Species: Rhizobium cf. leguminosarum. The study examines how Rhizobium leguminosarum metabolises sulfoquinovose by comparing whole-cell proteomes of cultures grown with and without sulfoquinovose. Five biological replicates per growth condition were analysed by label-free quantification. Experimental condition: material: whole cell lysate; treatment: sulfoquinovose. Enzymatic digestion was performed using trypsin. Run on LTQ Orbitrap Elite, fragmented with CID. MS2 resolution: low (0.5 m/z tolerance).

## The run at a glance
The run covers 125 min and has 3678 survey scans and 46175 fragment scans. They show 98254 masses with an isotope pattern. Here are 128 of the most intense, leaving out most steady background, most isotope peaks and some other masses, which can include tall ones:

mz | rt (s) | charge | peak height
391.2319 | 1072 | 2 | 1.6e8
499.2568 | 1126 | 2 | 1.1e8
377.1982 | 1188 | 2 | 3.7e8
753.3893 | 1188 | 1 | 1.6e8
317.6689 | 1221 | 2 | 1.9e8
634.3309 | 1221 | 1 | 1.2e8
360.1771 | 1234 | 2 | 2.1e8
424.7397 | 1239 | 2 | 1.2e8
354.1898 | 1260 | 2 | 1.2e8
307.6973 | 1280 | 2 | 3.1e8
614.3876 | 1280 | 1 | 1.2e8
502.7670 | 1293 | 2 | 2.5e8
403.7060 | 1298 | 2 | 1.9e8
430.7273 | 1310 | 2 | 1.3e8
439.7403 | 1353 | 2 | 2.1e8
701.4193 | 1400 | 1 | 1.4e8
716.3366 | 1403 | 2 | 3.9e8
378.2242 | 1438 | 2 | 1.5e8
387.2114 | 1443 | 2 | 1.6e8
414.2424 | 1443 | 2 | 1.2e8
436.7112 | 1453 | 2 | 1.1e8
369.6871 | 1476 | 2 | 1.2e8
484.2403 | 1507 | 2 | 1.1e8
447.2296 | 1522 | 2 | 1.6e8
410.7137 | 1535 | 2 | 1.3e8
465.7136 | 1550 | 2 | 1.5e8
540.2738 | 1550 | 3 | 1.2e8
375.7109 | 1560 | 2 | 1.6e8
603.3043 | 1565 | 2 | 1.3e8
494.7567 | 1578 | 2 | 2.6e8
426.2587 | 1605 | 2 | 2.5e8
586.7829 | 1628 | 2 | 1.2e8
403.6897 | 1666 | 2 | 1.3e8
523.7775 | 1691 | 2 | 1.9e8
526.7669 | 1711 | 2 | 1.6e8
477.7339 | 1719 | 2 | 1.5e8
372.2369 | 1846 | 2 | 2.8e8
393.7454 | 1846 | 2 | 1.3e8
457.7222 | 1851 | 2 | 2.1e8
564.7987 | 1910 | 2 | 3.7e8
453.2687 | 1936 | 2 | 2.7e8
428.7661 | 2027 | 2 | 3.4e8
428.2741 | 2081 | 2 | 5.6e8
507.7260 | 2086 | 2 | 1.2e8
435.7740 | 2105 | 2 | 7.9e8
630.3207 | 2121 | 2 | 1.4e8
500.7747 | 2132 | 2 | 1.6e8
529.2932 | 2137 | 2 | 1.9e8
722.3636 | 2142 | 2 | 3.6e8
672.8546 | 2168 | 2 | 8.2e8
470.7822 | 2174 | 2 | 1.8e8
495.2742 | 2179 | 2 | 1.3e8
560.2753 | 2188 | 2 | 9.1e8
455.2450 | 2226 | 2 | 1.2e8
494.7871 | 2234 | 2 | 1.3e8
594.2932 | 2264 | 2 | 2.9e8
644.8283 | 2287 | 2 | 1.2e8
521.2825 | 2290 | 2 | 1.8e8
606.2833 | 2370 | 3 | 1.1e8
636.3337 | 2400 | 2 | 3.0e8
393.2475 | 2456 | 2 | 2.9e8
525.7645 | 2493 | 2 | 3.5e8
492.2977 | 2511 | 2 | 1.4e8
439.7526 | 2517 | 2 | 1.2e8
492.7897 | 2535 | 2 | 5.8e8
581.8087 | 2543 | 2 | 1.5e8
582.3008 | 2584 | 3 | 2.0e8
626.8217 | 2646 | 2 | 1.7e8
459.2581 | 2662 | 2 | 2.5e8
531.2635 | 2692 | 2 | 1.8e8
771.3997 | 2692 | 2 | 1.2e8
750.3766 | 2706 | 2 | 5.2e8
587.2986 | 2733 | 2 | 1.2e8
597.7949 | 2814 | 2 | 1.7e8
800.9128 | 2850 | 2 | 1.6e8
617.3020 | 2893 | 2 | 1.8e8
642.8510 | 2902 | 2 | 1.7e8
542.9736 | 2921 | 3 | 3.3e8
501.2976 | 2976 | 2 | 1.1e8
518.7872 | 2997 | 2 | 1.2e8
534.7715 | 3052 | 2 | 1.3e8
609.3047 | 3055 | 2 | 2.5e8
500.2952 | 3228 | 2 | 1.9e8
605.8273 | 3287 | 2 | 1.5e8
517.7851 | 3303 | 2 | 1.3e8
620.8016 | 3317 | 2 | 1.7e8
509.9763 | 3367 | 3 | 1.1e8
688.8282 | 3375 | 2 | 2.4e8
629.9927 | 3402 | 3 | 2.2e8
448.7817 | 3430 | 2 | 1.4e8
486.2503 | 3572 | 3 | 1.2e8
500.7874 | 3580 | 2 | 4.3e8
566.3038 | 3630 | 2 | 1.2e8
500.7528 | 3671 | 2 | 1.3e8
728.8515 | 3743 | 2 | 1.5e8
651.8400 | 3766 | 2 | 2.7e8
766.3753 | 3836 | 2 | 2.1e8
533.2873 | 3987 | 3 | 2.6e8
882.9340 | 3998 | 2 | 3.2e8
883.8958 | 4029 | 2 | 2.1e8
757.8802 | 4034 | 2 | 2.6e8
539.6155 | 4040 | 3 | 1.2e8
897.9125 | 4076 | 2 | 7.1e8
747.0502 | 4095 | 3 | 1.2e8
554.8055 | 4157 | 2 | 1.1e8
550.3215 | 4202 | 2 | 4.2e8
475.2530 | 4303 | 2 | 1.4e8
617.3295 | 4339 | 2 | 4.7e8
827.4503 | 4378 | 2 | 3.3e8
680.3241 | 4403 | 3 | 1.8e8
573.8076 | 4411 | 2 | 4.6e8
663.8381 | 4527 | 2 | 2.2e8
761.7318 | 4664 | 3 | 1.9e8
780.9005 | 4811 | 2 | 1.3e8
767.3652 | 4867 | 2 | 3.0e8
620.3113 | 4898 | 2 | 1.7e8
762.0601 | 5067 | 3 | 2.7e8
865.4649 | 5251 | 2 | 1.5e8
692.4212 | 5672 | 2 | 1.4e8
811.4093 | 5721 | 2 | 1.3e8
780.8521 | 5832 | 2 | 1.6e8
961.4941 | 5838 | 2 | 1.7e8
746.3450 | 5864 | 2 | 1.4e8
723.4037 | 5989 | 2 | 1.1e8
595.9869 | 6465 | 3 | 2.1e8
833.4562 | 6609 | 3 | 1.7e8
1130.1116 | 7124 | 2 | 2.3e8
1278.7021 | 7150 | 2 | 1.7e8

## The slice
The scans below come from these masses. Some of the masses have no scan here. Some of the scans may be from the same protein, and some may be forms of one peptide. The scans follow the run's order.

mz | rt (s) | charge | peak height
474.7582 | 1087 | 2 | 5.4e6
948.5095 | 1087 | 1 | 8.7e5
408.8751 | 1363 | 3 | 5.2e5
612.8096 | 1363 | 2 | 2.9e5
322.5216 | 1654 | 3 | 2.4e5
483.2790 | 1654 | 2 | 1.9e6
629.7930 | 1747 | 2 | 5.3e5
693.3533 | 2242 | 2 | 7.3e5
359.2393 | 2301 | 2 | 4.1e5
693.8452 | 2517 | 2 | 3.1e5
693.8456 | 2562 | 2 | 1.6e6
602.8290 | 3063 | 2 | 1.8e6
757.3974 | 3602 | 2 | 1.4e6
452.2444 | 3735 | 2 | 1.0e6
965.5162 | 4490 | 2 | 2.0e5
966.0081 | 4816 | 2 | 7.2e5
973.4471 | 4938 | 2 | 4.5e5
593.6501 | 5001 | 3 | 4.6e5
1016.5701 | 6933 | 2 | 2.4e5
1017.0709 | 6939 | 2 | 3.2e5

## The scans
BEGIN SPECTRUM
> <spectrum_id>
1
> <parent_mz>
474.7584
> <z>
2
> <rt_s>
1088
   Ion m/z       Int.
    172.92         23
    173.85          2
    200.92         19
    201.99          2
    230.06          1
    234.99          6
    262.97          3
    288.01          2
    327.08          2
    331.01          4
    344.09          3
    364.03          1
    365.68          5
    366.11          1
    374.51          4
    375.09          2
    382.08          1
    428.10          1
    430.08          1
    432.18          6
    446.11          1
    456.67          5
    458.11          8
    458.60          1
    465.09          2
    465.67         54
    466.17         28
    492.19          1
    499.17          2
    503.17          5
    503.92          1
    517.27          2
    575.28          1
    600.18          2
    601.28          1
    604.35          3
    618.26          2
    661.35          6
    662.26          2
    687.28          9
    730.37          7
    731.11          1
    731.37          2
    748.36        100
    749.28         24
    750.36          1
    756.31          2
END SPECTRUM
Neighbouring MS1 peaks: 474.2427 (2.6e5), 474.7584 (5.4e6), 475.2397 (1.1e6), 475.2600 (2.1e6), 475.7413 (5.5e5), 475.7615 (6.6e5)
Peptide candidates: {"TVSGTATGVR": "99%"}
Peaks accounted for:
432.18 → y4
503.17 → y5 +A
604.35 → y6 +T
661.35 → y7 +G
748.36 → y8 +S
200.92 → b2 +TV
618.26 → b7
730.37 → y8-H2O
499.17 → b6-H2O
172.92 → a2
465.67 → precursor-H2O(2+)
662.26 → y7 isotope
749.28 → y8 isotope

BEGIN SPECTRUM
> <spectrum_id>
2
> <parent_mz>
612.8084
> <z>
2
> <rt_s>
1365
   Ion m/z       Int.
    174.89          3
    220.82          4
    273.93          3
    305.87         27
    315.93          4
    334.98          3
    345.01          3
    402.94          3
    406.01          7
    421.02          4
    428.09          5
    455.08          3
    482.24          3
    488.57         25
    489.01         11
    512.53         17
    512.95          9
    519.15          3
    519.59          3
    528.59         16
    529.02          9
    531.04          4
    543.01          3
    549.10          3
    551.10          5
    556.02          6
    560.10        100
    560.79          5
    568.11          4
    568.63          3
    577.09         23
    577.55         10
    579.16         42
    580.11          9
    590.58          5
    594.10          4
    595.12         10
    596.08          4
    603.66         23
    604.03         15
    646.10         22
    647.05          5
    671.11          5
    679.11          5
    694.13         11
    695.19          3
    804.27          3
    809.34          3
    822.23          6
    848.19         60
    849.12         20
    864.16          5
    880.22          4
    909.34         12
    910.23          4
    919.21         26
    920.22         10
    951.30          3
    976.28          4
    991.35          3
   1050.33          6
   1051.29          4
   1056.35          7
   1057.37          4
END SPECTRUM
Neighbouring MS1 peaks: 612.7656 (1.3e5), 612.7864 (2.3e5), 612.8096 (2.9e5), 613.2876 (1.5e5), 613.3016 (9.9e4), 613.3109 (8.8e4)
Peptide candidates: {"APFSQDPHAVR": "99%"}
Peaks accounted for:
174.89 → y1 +R
273.93 → y2 +V
345.01 → y3 +A
482.24 → y4 +H
579.16 → y5 +P
694.13 → y6 +D
822.23 → y7 +Q
909.34 → y8 +S
455.08 → y8(2+)
1056.35 → y9 +F
528.59 → y9(2+)
577.09 → y10(2+) +P
315.93 → b3 +APF
531.04 → b5 +SQ
646.10 → b6 +D
880.22 → b8 +PH
951.30 → b9 +A
1050.33 → b10 +V
804.27 → y7-H2O
603.66 → precursor-H2O(2+)
580.11 → y5 isotope
647.05 → b6 isotope
695.19 → y6 isotope
910.23 → y8 isotope
1051.29 → b10 isotope
1057.37 → y9 isotope

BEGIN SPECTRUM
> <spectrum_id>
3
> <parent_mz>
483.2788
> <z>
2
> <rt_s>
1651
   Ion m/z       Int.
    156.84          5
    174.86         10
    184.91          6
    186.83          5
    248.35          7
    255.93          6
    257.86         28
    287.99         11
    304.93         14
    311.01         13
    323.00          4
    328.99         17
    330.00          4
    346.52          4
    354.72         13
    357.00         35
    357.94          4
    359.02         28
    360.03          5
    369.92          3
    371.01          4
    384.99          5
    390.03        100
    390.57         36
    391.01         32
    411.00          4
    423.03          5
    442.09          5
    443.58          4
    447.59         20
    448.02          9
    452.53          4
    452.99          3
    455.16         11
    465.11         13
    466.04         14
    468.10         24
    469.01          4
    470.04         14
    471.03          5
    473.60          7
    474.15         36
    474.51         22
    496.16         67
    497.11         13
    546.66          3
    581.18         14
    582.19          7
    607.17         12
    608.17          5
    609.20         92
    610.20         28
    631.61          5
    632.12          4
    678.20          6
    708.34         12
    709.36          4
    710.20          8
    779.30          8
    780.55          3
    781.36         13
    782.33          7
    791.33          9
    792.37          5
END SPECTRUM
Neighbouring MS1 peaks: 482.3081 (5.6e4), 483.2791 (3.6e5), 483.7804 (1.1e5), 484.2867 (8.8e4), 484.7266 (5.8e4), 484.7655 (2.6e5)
Peptide candidates: {"ADAVIHALR": "99%"}
Peaks accounted for:
174.86 → y1 +R
287.99 → y2 +L
359.02 → y3 +A
496.16 → y4 +H
609.20 → y5 +I
708.34 → y6 +V
354.72 → y6(2+)
779.30 → y7 +A
390.03 → y7(2+)
447.59 → y8(2+) +D
186.83 → b2 +AD
257.86 → b3 +A
357.00 → b4 +V
470.04 → b5 +I
607.17 → b6 +H
678.20 → b7 +A
791.33 → b8 +L
328.99 → a4
442.09 → a5
474.15 → precursor-H2O(2+)
357.94 → b4 isotope
360.03 → y3 isotope
471.03 → b5 isotope
497.11 → y4 isotope
608.17 → b6 isotope
610.20 → y5 isotope
709.36 → y6 isotope
792.37 → b8 isotope

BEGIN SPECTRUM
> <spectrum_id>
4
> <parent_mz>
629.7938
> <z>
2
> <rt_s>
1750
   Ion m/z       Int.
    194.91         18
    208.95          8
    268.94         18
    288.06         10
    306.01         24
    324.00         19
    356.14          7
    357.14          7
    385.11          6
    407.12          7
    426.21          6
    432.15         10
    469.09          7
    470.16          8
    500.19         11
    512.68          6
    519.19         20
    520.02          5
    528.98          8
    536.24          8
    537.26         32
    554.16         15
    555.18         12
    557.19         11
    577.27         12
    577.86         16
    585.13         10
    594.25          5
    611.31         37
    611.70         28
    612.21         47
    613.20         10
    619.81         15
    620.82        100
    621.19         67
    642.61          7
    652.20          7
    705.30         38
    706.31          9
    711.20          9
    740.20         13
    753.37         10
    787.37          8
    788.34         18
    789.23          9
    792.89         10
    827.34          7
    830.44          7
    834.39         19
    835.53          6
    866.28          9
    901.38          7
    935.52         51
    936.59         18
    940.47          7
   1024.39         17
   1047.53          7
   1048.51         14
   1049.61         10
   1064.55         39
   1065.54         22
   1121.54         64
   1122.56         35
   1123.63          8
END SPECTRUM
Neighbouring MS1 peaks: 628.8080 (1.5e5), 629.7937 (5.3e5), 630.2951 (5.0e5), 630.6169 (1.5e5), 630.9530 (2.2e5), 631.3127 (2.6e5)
Peptide candidates: {"HGETEWSLSGR": "99%"}
Peaks accounted for:
432.15 → y4
519.19 → y5 +S
705.30 → y6 +W
834.39 → y7 +E
935.52 → y8 +T
1064.55 → y9 +E
1121.54 → y10 +G
194.91 → b2 +HG
324.00 → b3 +E
554.16 → b5 +TE
740.20 → b6 +W
827.34 → b7 +S
940.47 → b8 +L
1047.53 → y9-NH3
306.01 → b3-H2O
407.12 → b4-H2O
536.24 → b5-H2O
620.82 → precursor-H2O(2+)
520.02 → y5 isotope
706.31 → y6 isotope
835.53 → y7 isotope
936.59 → y8 isotope
1065.54 → y9 isotope
1122.56 → y10 isotope

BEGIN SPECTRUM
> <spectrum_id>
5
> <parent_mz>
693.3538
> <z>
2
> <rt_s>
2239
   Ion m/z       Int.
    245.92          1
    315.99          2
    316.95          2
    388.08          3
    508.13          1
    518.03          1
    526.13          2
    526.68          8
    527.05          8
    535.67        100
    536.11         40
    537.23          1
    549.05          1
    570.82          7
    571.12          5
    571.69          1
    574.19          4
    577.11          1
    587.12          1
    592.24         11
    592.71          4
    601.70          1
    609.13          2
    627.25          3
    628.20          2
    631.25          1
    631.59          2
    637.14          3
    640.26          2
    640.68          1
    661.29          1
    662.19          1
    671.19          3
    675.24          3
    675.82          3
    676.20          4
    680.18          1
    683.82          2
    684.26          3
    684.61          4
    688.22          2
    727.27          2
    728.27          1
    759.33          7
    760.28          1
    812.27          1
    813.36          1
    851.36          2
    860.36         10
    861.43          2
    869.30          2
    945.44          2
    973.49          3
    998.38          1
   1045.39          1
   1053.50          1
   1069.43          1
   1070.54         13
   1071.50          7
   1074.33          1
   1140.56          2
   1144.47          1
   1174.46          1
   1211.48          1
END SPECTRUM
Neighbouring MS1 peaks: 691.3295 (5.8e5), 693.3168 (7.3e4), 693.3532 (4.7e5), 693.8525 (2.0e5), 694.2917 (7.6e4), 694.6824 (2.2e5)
Peptide candidates: {"SDIPLTANGEAAAR": "99%"}
Peaks accounted for:
388.08 → y4
574.19 → y6 +GE
759.33 → y8 +AN
860.36 → y9 +T
973.49 → y10 +L
1070.54 → y11 +P
535.67 → y11(2+)
592.24 → y12(2+) +I
526.13 → b5
627.25 → b6 +T
869.30 → b9 +ANG
1140.56 → b12 +EAA
671.19 → y7-NH3
527.05 → y11-H2O(2+)
684.26 → precursor-H2O(2+)
760.28 → y8 isotope
861.43 → y9 isotope
1071.50 → y11 isotope

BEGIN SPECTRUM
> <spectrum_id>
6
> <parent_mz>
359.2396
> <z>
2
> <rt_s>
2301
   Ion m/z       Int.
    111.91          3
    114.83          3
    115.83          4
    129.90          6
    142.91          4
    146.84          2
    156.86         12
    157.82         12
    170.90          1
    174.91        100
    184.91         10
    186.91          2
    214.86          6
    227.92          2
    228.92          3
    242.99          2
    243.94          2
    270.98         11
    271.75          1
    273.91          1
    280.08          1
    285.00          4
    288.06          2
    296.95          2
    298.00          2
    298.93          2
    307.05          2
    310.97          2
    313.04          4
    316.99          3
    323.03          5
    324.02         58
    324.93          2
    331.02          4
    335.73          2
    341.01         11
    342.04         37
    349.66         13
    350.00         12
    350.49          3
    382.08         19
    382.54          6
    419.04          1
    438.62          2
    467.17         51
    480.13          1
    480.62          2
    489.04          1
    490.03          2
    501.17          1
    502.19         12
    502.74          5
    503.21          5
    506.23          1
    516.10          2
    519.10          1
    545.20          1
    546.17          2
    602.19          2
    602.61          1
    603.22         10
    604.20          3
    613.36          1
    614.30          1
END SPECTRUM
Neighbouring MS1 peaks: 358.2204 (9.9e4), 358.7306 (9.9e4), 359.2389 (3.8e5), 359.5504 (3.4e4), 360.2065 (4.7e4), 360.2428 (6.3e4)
Peptide candidates: no peptide assigned

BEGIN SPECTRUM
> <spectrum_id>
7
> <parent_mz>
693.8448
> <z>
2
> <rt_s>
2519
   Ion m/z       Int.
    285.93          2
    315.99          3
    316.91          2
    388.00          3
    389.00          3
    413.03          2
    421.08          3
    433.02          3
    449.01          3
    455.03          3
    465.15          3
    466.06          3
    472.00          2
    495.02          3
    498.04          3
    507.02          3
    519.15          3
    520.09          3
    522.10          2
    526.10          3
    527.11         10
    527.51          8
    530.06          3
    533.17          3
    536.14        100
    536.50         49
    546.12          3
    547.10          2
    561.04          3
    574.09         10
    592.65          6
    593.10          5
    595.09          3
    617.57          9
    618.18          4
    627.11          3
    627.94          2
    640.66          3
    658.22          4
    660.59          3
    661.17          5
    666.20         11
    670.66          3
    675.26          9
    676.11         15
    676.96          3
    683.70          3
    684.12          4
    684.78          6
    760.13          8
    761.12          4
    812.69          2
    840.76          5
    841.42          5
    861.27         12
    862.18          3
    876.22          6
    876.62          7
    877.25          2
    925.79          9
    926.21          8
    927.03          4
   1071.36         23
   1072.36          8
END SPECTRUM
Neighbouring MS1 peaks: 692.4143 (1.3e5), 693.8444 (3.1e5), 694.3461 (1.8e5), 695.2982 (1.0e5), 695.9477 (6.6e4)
Compared with scan 5, the neutral mass is about 0.98 Da heavier. Shared peaks include that scan's b5, b6, y4, y6 and y11(2+).
Peptide candidates: {"SDIPLTAN(+0.98)GEAAAR": "90%"}
Peaks accounted for:
388.00 → y4
574.09 → y6 +GE
760.13 → y8 +AN(+0.98)
861.27 → y9 +T
1071.36 → y11 +PL
536.14 → y11(2+)
315.99 → b3 +SDI
413.03 → b4 +P
526.10 → b5 +L
627.11 → b6 +T
527.11 → y11-H2O(2+)
498.04 → a5
761.12 → y8 isotope
862.18 → y9 isotope
1072.36 → y11 isotope

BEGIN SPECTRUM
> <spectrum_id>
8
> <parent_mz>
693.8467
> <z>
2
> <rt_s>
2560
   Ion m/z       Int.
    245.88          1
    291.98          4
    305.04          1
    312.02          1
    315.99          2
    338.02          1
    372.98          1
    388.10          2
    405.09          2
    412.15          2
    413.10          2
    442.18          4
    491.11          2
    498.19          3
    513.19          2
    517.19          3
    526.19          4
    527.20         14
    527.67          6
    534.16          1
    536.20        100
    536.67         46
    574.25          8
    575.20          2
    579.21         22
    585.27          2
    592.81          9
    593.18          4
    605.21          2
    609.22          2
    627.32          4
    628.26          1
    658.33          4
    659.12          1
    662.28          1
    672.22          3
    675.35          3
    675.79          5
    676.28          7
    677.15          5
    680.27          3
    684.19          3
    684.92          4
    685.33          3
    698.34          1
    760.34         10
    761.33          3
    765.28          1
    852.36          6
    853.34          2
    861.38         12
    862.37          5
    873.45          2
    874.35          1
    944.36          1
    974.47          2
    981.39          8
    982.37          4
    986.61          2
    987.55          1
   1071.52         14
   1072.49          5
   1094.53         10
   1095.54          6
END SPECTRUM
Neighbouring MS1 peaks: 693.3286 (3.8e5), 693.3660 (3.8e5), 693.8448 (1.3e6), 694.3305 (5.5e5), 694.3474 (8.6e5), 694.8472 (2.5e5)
Same precursor as scan 7. Shared peaks include that scan's b5, b6, y4, y6, y8, y9, y11 and y11(2+).
Peptide candidates: {"SDIPLTAN(+0.98)GEAAAR": "95%"}
Peaks accounted for:
388.10 → y4
517.19 → y5 +E
574.25 → y6 +G
760.34 → y8 +AN(+0.98)
861.38 → y9 +T
1071.52 → y11 +PL
536.20 → y11(2+)
592.81 → y12(2+) +I
315.99 → b3 +SDI
526.19 → b5 +PL
627.32 → b6 +T
698.34 → b7 +A
672.22 → y7-NH3
527.20 → y11-H2O(2+)
609.22 → b6-H2O
680.27 → b7-H2O
852.36 → b9-H2O
981.39 → b10-H2O
498.19 → a5
684.92 → precursor-H2O(2+)
575.20 → y6 isotope
628.26 → b6 isotope
761.33 → y8 isotope
862.37 → y9 isotope
1072.49 → y11 isotope

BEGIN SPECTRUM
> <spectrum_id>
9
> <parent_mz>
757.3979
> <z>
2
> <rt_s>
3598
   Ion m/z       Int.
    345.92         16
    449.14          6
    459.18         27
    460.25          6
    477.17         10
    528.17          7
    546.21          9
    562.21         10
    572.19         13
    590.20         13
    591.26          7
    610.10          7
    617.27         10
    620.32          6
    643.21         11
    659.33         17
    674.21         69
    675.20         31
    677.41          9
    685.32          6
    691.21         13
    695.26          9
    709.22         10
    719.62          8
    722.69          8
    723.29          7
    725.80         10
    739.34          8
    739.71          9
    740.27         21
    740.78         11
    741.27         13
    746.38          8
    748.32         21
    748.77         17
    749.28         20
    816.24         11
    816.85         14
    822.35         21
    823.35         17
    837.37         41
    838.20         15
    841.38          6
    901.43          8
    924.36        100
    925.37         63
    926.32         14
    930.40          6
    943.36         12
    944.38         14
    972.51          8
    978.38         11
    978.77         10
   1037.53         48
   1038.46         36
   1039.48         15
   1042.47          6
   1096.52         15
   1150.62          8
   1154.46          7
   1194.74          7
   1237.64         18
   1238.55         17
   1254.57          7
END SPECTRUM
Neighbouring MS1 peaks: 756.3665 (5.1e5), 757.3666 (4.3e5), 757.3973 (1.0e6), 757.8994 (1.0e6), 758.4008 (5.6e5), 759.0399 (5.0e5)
Peptide candidates: {"YLSIISYPQQSSK": "99%"}
Peaks accounted for:
674.21 → y6
837.37 → y7 +Y
924.36 → y8 +S
1037.53 → y9 +I
1150.62 → y10 +I
1237.64 → y11 +S
477.17 → b4
590.20 → b5 +I
677.41 → b6 +S
459.18 → b4-H2O
659.33 → b6-H2O
822.35 → b7-H2O
748.32 → precursor-H2O(2+)
675.20 → y6 isotope
838.20 → y7 isotope
925.37 → y8 isotope
1038.46 → y9 isotope
1238.55 → y11 isotope

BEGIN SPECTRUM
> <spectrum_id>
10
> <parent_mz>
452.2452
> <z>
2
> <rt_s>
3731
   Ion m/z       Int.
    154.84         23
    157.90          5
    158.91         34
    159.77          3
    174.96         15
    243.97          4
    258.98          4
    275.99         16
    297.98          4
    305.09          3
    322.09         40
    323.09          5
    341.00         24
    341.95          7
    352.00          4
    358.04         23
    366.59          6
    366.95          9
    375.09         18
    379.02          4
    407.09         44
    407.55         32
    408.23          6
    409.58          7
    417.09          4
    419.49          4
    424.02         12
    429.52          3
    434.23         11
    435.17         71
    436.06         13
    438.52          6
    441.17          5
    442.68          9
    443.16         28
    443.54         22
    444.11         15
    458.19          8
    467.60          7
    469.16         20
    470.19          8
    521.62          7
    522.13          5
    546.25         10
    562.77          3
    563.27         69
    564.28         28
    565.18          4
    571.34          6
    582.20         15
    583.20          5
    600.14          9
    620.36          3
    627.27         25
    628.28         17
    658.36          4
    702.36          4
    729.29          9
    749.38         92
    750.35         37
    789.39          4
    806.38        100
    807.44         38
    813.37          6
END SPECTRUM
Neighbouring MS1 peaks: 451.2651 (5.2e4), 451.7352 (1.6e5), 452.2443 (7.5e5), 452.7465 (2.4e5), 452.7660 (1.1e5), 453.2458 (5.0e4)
Peptide candidates: {"PGWQLFR": "99%"}
Peaks accounted for:
174.96 → y1 +R
322.09 → y2 +F
435.17 → y3 +L
563.27 → y4 +Q
749.38 → y5 +W
375.09 → y5(2+)
806.38 → y6 +G
341.00 → b3 +PGW
469.16 → b4 +Q
582.20 → b5 +L
729.29 → b6 +F
157.90 → y1-NH3
305.09 → y2-NH3
417.09 → y3-H2O
546.25 → y4-NH3
789.39 → y6-NH3
441.17 → a4
443.16 → precursor-H2O(2+)
158.91 → imm(W)
436.06 → y3 isotope
470.19 → b4 isotope
564.28 → y4 isotope
583.20 → b5 isotope
750.35 → y5 isotope
807.44 → y6 isotope

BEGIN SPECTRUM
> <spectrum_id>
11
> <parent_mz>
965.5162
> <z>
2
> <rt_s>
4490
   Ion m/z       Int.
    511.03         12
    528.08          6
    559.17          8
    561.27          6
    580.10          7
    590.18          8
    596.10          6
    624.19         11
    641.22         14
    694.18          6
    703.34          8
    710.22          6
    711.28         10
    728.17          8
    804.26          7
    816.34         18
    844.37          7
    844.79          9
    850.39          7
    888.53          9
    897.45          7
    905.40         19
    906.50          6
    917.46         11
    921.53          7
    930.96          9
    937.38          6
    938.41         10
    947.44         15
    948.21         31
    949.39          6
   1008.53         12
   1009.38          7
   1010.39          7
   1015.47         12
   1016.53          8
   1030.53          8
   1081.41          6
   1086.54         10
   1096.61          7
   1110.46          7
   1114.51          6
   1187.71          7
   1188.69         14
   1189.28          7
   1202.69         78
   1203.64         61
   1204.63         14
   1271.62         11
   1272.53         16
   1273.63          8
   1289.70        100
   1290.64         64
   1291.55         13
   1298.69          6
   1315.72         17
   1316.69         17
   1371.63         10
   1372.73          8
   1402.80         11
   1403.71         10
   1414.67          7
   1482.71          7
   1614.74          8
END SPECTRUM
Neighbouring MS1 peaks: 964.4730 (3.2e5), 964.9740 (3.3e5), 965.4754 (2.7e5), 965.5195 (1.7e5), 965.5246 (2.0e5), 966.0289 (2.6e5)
Peptide candidates: {"IENGNISPSLTTLQSLSR": "90%"}
Peaks accounted for:
590.18 → y5
703.34 → y6 +L
905.40 → y8 +TT
1202.69 → y11 +PSL
1289.70 → y12 +S
1402.80 → y13 +I
844.79 → y16(2+) +NGN
641.22 → b6
888.53 → y8-NH3
1271.62 → y12-H2O
624.19 → b6-NH3
710.22 → b7-H2O
711.28 → b7-NH3
1008.53 → b10-NH3
906.50 → y8 isotope
1009.38 → b10-NH3 isotope
1203.64 → y11 isotope
1290.64 → y12 isotope
1403.71 → y13 isotope

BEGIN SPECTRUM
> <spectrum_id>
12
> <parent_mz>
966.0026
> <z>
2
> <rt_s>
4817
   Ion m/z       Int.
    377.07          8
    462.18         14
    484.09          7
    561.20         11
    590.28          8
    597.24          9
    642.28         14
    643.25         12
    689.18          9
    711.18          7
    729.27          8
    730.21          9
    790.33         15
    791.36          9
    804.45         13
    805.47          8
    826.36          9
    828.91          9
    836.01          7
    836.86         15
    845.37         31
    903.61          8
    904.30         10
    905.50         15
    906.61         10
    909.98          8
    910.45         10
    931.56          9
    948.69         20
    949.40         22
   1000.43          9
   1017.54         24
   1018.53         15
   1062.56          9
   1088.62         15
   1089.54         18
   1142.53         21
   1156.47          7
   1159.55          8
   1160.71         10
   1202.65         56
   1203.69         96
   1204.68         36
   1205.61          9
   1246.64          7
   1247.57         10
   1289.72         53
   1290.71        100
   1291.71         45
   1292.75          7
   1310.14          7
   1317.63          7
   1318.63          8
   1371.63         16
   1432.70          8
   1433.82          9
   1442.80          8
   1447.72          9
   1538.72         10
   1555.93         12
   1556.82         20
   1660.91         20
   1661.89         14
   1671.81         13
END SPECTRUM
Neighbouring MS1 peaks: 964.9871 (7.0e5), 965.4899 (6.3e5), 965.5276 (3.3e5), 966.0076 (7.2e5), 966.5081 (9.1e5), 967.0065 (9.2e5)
Against scan 11, the neutral mass is about 0.97 Da heavier. Shared peaks include scan 11's y5, y8, y11 and y12.
Peptide candidates: {"IEN(+0.98)GNISPSLTTLQSLSR": "80%", "IENGN(+0.98)ISPSLTTLQSLSR": "20%"}
Peaks accounted for under the best match:
462.18 → y4
590.28 → y5 +Q
804.45 → y7 +TL
905.50 → y8 +T
1018.53 → y9 +L
1202.65 → y11 +PS
1289.72 → y12 +S
845.37 → y16(2+)
642.28 → b6
729.27 → b7 +S
826.36 → b8 +P
1088.62 → y10-NH3
1555.93 → y15-H2O
1671.81 → y16-NH3
836.01 → y16-H2O(2+)
711.18 → b7-H2O
1538.72 → b15-H2O
1556.82 → b15 or y15-NH3
805.47 → y7 isotope
906.61 → y8 isotope

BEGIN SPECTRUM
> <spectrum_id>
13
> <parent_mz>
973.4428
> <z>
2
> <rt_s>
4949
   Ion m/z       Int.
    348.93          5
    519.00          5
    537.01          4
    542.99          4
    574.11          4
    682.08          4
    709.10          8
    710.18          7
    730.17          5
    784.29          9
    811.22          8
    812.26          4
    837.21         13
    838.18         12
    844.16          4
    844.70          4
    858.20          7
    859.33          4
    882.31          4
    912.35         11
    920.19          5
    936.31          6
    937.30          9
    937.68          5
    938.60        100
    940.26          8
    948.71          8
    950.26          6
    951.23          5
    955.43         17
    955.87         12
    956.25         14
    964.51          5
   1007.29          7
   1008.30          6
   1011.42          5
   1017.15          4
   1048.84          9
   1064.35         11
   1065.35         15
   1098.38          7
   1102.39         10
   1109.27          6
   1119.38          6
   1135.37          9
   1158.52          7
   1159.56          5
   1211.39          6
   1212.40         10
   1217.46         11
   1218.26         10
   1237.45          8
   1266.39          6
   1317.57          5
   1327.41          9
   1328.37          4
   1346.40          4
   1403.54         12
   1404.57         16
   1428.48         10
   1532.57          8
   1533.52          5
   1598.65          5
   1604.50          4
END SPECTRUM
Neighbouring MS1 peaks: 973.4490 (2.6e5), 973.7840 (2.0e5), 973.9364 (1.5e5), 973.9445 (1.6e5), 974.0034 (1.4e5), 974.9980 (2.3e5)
Peptide candidates: {"DNLAEWDYGAYEGITTK": "90%"}
Peaks accounted for:
811.22 → y7
882.31 → y8 +A
1102.39 → y10 +YG
1217.46 → y11 +D
1403.54 → y12 +W
1532.57 → y13 +E
844.16 → b7
1007.29 → b8 +Y
1064.35 → b9 +G
1135.37 → b10 +A
964.51 → precursor-H2O(2+)
812.26 → y7 isotope
1008.30 → b8 isotope
1218.26 → y11 isotope
1533.52 → y13 isotope

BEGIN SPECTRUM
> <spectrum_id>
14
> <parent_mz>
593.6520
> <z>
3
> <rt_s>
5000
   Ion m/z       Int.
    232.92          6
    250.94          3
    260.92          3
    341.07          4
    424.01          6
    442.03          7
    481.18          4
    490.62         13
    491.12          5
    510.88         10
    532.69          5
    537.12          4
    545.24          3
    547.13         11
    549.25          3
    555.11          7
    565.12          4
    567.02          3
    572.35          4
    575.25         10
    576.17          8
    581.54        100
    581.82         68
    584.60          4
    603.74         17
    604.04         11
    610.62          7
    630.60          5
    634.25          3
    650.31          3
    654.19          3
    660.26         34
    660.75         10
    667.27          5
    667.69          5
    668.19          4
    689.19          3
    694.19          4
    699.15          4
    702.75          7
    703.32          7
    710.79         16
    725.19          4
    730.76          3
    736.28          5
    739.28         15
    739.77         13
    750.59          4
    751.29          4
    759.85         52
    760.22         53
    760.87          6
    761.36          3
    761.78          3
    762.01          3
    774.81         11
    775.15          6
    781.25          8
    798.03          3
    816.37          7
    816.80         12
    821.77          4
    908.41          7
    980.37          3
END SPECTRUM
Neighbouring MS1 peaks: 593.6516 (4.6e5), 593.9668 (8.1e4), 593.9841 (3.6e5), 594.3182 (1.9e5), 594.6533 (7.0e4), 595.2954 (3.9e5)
Peptide candidates: {"ETAGTILIFSSSHFLR": "99%"}
Peaks accounted for:
572.35 → y4
980.37 → y8
490.62 → y8(2+)
547.13 → y9(2+) +I
603.74 → y10(2+) +L
660.26 → y11(2+) +I
710.79 → y12(2+) +T
739.28 → y13(2+) +G
774.81 → y14(2+) +A
816.80 → y15-H2O(2+) or y15-NH3(2+)

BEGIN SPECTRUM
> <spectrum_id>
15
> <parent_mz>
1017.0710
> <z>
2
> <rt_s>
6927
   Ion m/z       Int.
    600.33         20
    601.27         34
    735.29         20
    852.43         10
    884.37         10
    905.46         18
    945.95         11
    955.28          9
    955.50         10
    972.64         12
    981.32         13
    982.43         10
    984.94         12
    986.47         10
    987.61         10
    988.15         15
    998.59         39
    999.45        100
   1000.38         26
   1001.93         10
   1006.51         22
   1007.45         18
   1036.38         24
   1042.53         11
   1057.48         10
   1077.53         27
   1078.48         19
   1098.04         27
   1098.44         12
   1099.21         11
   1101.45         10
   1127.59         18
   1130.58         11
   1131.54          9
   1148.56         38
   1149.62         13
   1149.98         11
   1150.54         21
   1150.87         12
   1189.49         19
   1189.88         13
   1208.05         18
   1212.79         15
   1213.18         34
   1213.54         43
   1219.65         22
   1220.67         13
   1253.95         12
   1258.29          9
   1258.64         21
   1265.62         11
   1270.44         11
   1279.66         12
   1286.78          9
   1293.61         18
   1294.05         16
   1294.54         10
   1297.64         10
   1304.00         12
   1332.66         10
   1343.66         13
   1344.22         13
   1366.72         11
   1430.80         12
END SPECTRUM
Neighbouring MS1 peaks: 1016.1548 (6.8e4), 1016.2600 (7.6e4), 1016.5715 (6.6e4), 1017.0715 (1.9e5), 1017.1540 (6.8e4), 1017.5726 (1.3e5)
Peptide candidates: {"LGITVTDLAAATGISLGMLSK selected as M+1": "90%"}
Peaks accounted for:
735.29 → y7
905.46 → y9 +GI
1006.51 → y10 +T
1077.53 → y11 +A
1148.56 → y12 +A
1219.65 → y13 +A
1332.66 → y14 +L
884.37 → b9
955.50 → b10 +A
1127.59 → b12 +AT
1297.64 → b14 +GI
1130.58 → y12-H2O
601.27 → y13-H2O(2+)
1279.66 → b14-H2O
1366.72 → b15-H2O
1078.48 → y11 isotope
1149.62 → y12 isotope
1220.67 → y13 isotope

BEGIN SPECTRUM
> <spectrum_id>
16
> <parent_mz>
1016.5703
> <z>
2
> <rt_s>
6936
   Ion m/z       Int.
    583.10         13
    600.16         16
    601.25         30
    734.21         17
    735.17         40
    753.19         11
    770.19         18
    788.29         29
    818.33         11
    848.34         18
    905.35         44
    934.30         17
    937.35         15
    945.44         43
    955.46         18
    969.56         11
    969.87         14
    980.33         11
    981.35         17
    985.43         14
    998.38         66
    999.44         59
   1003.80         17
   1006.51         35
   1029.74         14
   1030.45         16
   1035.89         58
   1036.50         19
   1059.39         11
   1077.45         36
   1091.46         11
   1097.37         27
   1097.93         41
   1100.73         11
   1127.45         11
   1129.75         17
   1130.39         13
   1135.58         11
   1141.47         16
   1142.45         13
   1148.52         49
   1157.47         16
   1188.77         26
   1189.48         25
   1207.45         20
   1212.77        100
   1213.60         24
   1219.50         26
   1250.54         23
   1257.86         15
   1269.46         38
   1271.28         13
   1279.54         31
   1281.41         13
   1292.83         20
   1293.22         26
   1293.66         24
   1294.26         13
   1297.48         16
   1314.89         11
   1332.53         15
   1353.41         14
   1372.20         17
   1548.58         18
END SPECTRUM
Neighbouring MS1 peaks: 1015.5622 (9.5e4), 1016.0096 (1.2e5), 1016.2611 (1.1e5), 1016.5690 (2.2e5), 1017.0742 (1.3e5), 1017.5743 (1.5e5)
Peptide candidates: {"LGITVTDLAAATGISLGMLSK": "90%"}
Peaks accounted for:
735.17 → y7
848.34 → y8 +I
905.35 → y9 +G
1006.51 → y10 +T
1077.45 → y11 +A
1148.52 → y12 +A
1219.50 → y13 +A
1332.53 → y14 +L
1548.58 → y16 +TD
955.46 → b10
1127.45 → b12 +AT
1297.48 → b14 +GI
937.35 → b10-H2O
1279.54 → b14-H2O

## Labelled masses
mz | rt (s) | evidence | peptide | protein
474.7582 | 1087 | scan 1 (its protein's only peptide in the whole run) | TVSGTATGVR | gltX (rests on one peptide)
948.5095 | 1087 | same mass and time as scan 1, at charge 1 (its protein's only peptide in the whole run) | TVSGTATGVR | gltX (rests on one peptide)
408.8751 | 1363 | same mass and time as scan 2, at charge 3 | APFSQDPHAVR | MerR family transcriptional regulator (A0A154IBP4)
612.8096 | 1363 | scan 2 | APFSQDPHAVR | MerR family transcriptional regulator (A0A154IBP4)
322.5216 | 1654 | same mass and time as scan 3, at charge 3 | ADAVIHALR | Histidine phosphatase family protein (A0A444HU95)
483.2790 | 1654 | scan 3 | ADAVIHALR | Histidine phosphatase family protein (A0A444HU95)
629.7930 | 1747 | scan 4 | HGETEWSLSGR | Histidine phosphatase family protein (A0A444HU95)
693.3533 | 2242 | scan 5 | SDIPLTANGEAAAR | Histidine phosphatase family protein (A0A444HU95)
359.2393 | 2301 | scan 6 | unknown | -
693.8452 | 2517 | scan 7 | SDIPLTAN(+0.98)GEAAAR | Histidine phosphatase family protein (A0A444HU95)
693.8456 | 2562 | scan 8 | SDIPLTAN(+0.98)GEAAAR | Histidine phosphatase family protein (A0A444HU95)
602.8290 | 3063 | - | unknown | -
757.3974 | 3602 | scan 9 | YLSIISYPQQSSK | MerR family transcriptional regulator (A0A154IBP4)
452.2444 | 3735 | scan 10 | PGWQLFR | Histidine phosphatase family protein (A0A444HU95)
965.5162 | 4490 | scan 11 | IENGNISPSLTTLQSLSR | MerR family transcriptional regulator (A0A154IBP4)
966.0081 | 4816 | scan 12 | IEN(+0.98)GNISPSLTTLQSLSR (site uncertain) | MerR family transcriptional regulator (A0A154IBP4)
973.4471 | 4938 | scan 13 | DNLAEWDYGAYEGITTK | a variant or close relative of Histidine phosphatase family protein (A0A444HU95)
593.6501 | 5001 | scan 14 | ETAGTILIFSSSHFLR | Histidine phosphatase family protein (A0A444HU95)
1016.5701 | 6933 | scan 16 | LGITVTDLAAATGISLGMLSK | MerR family transcriptional regulator (A0A154IBP4)
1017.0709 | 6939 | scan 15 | LGITVTDLAAATGISLGMLSK selected as M+1 | MerR family transcriptional regulator (A0A154IBP4)

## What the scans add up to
- Scans 2, 9, 11, 12, 15 and 16: 4 peptides of MerR family transcriptional regulator (A4A59_31570, A0A154IBP4, Rhizobium leguminosarum). These scans cover residues 19-29, 51-89 and 214-226 of its 227 residues.
- Scans 3, 4, 5, 7, 8, 10, 13 and 14: 6 peptides of Histidine phosphatase family protein (EHI47_22380, A0A444HU95, Rhizobium leguminosarum) or of its close relatives.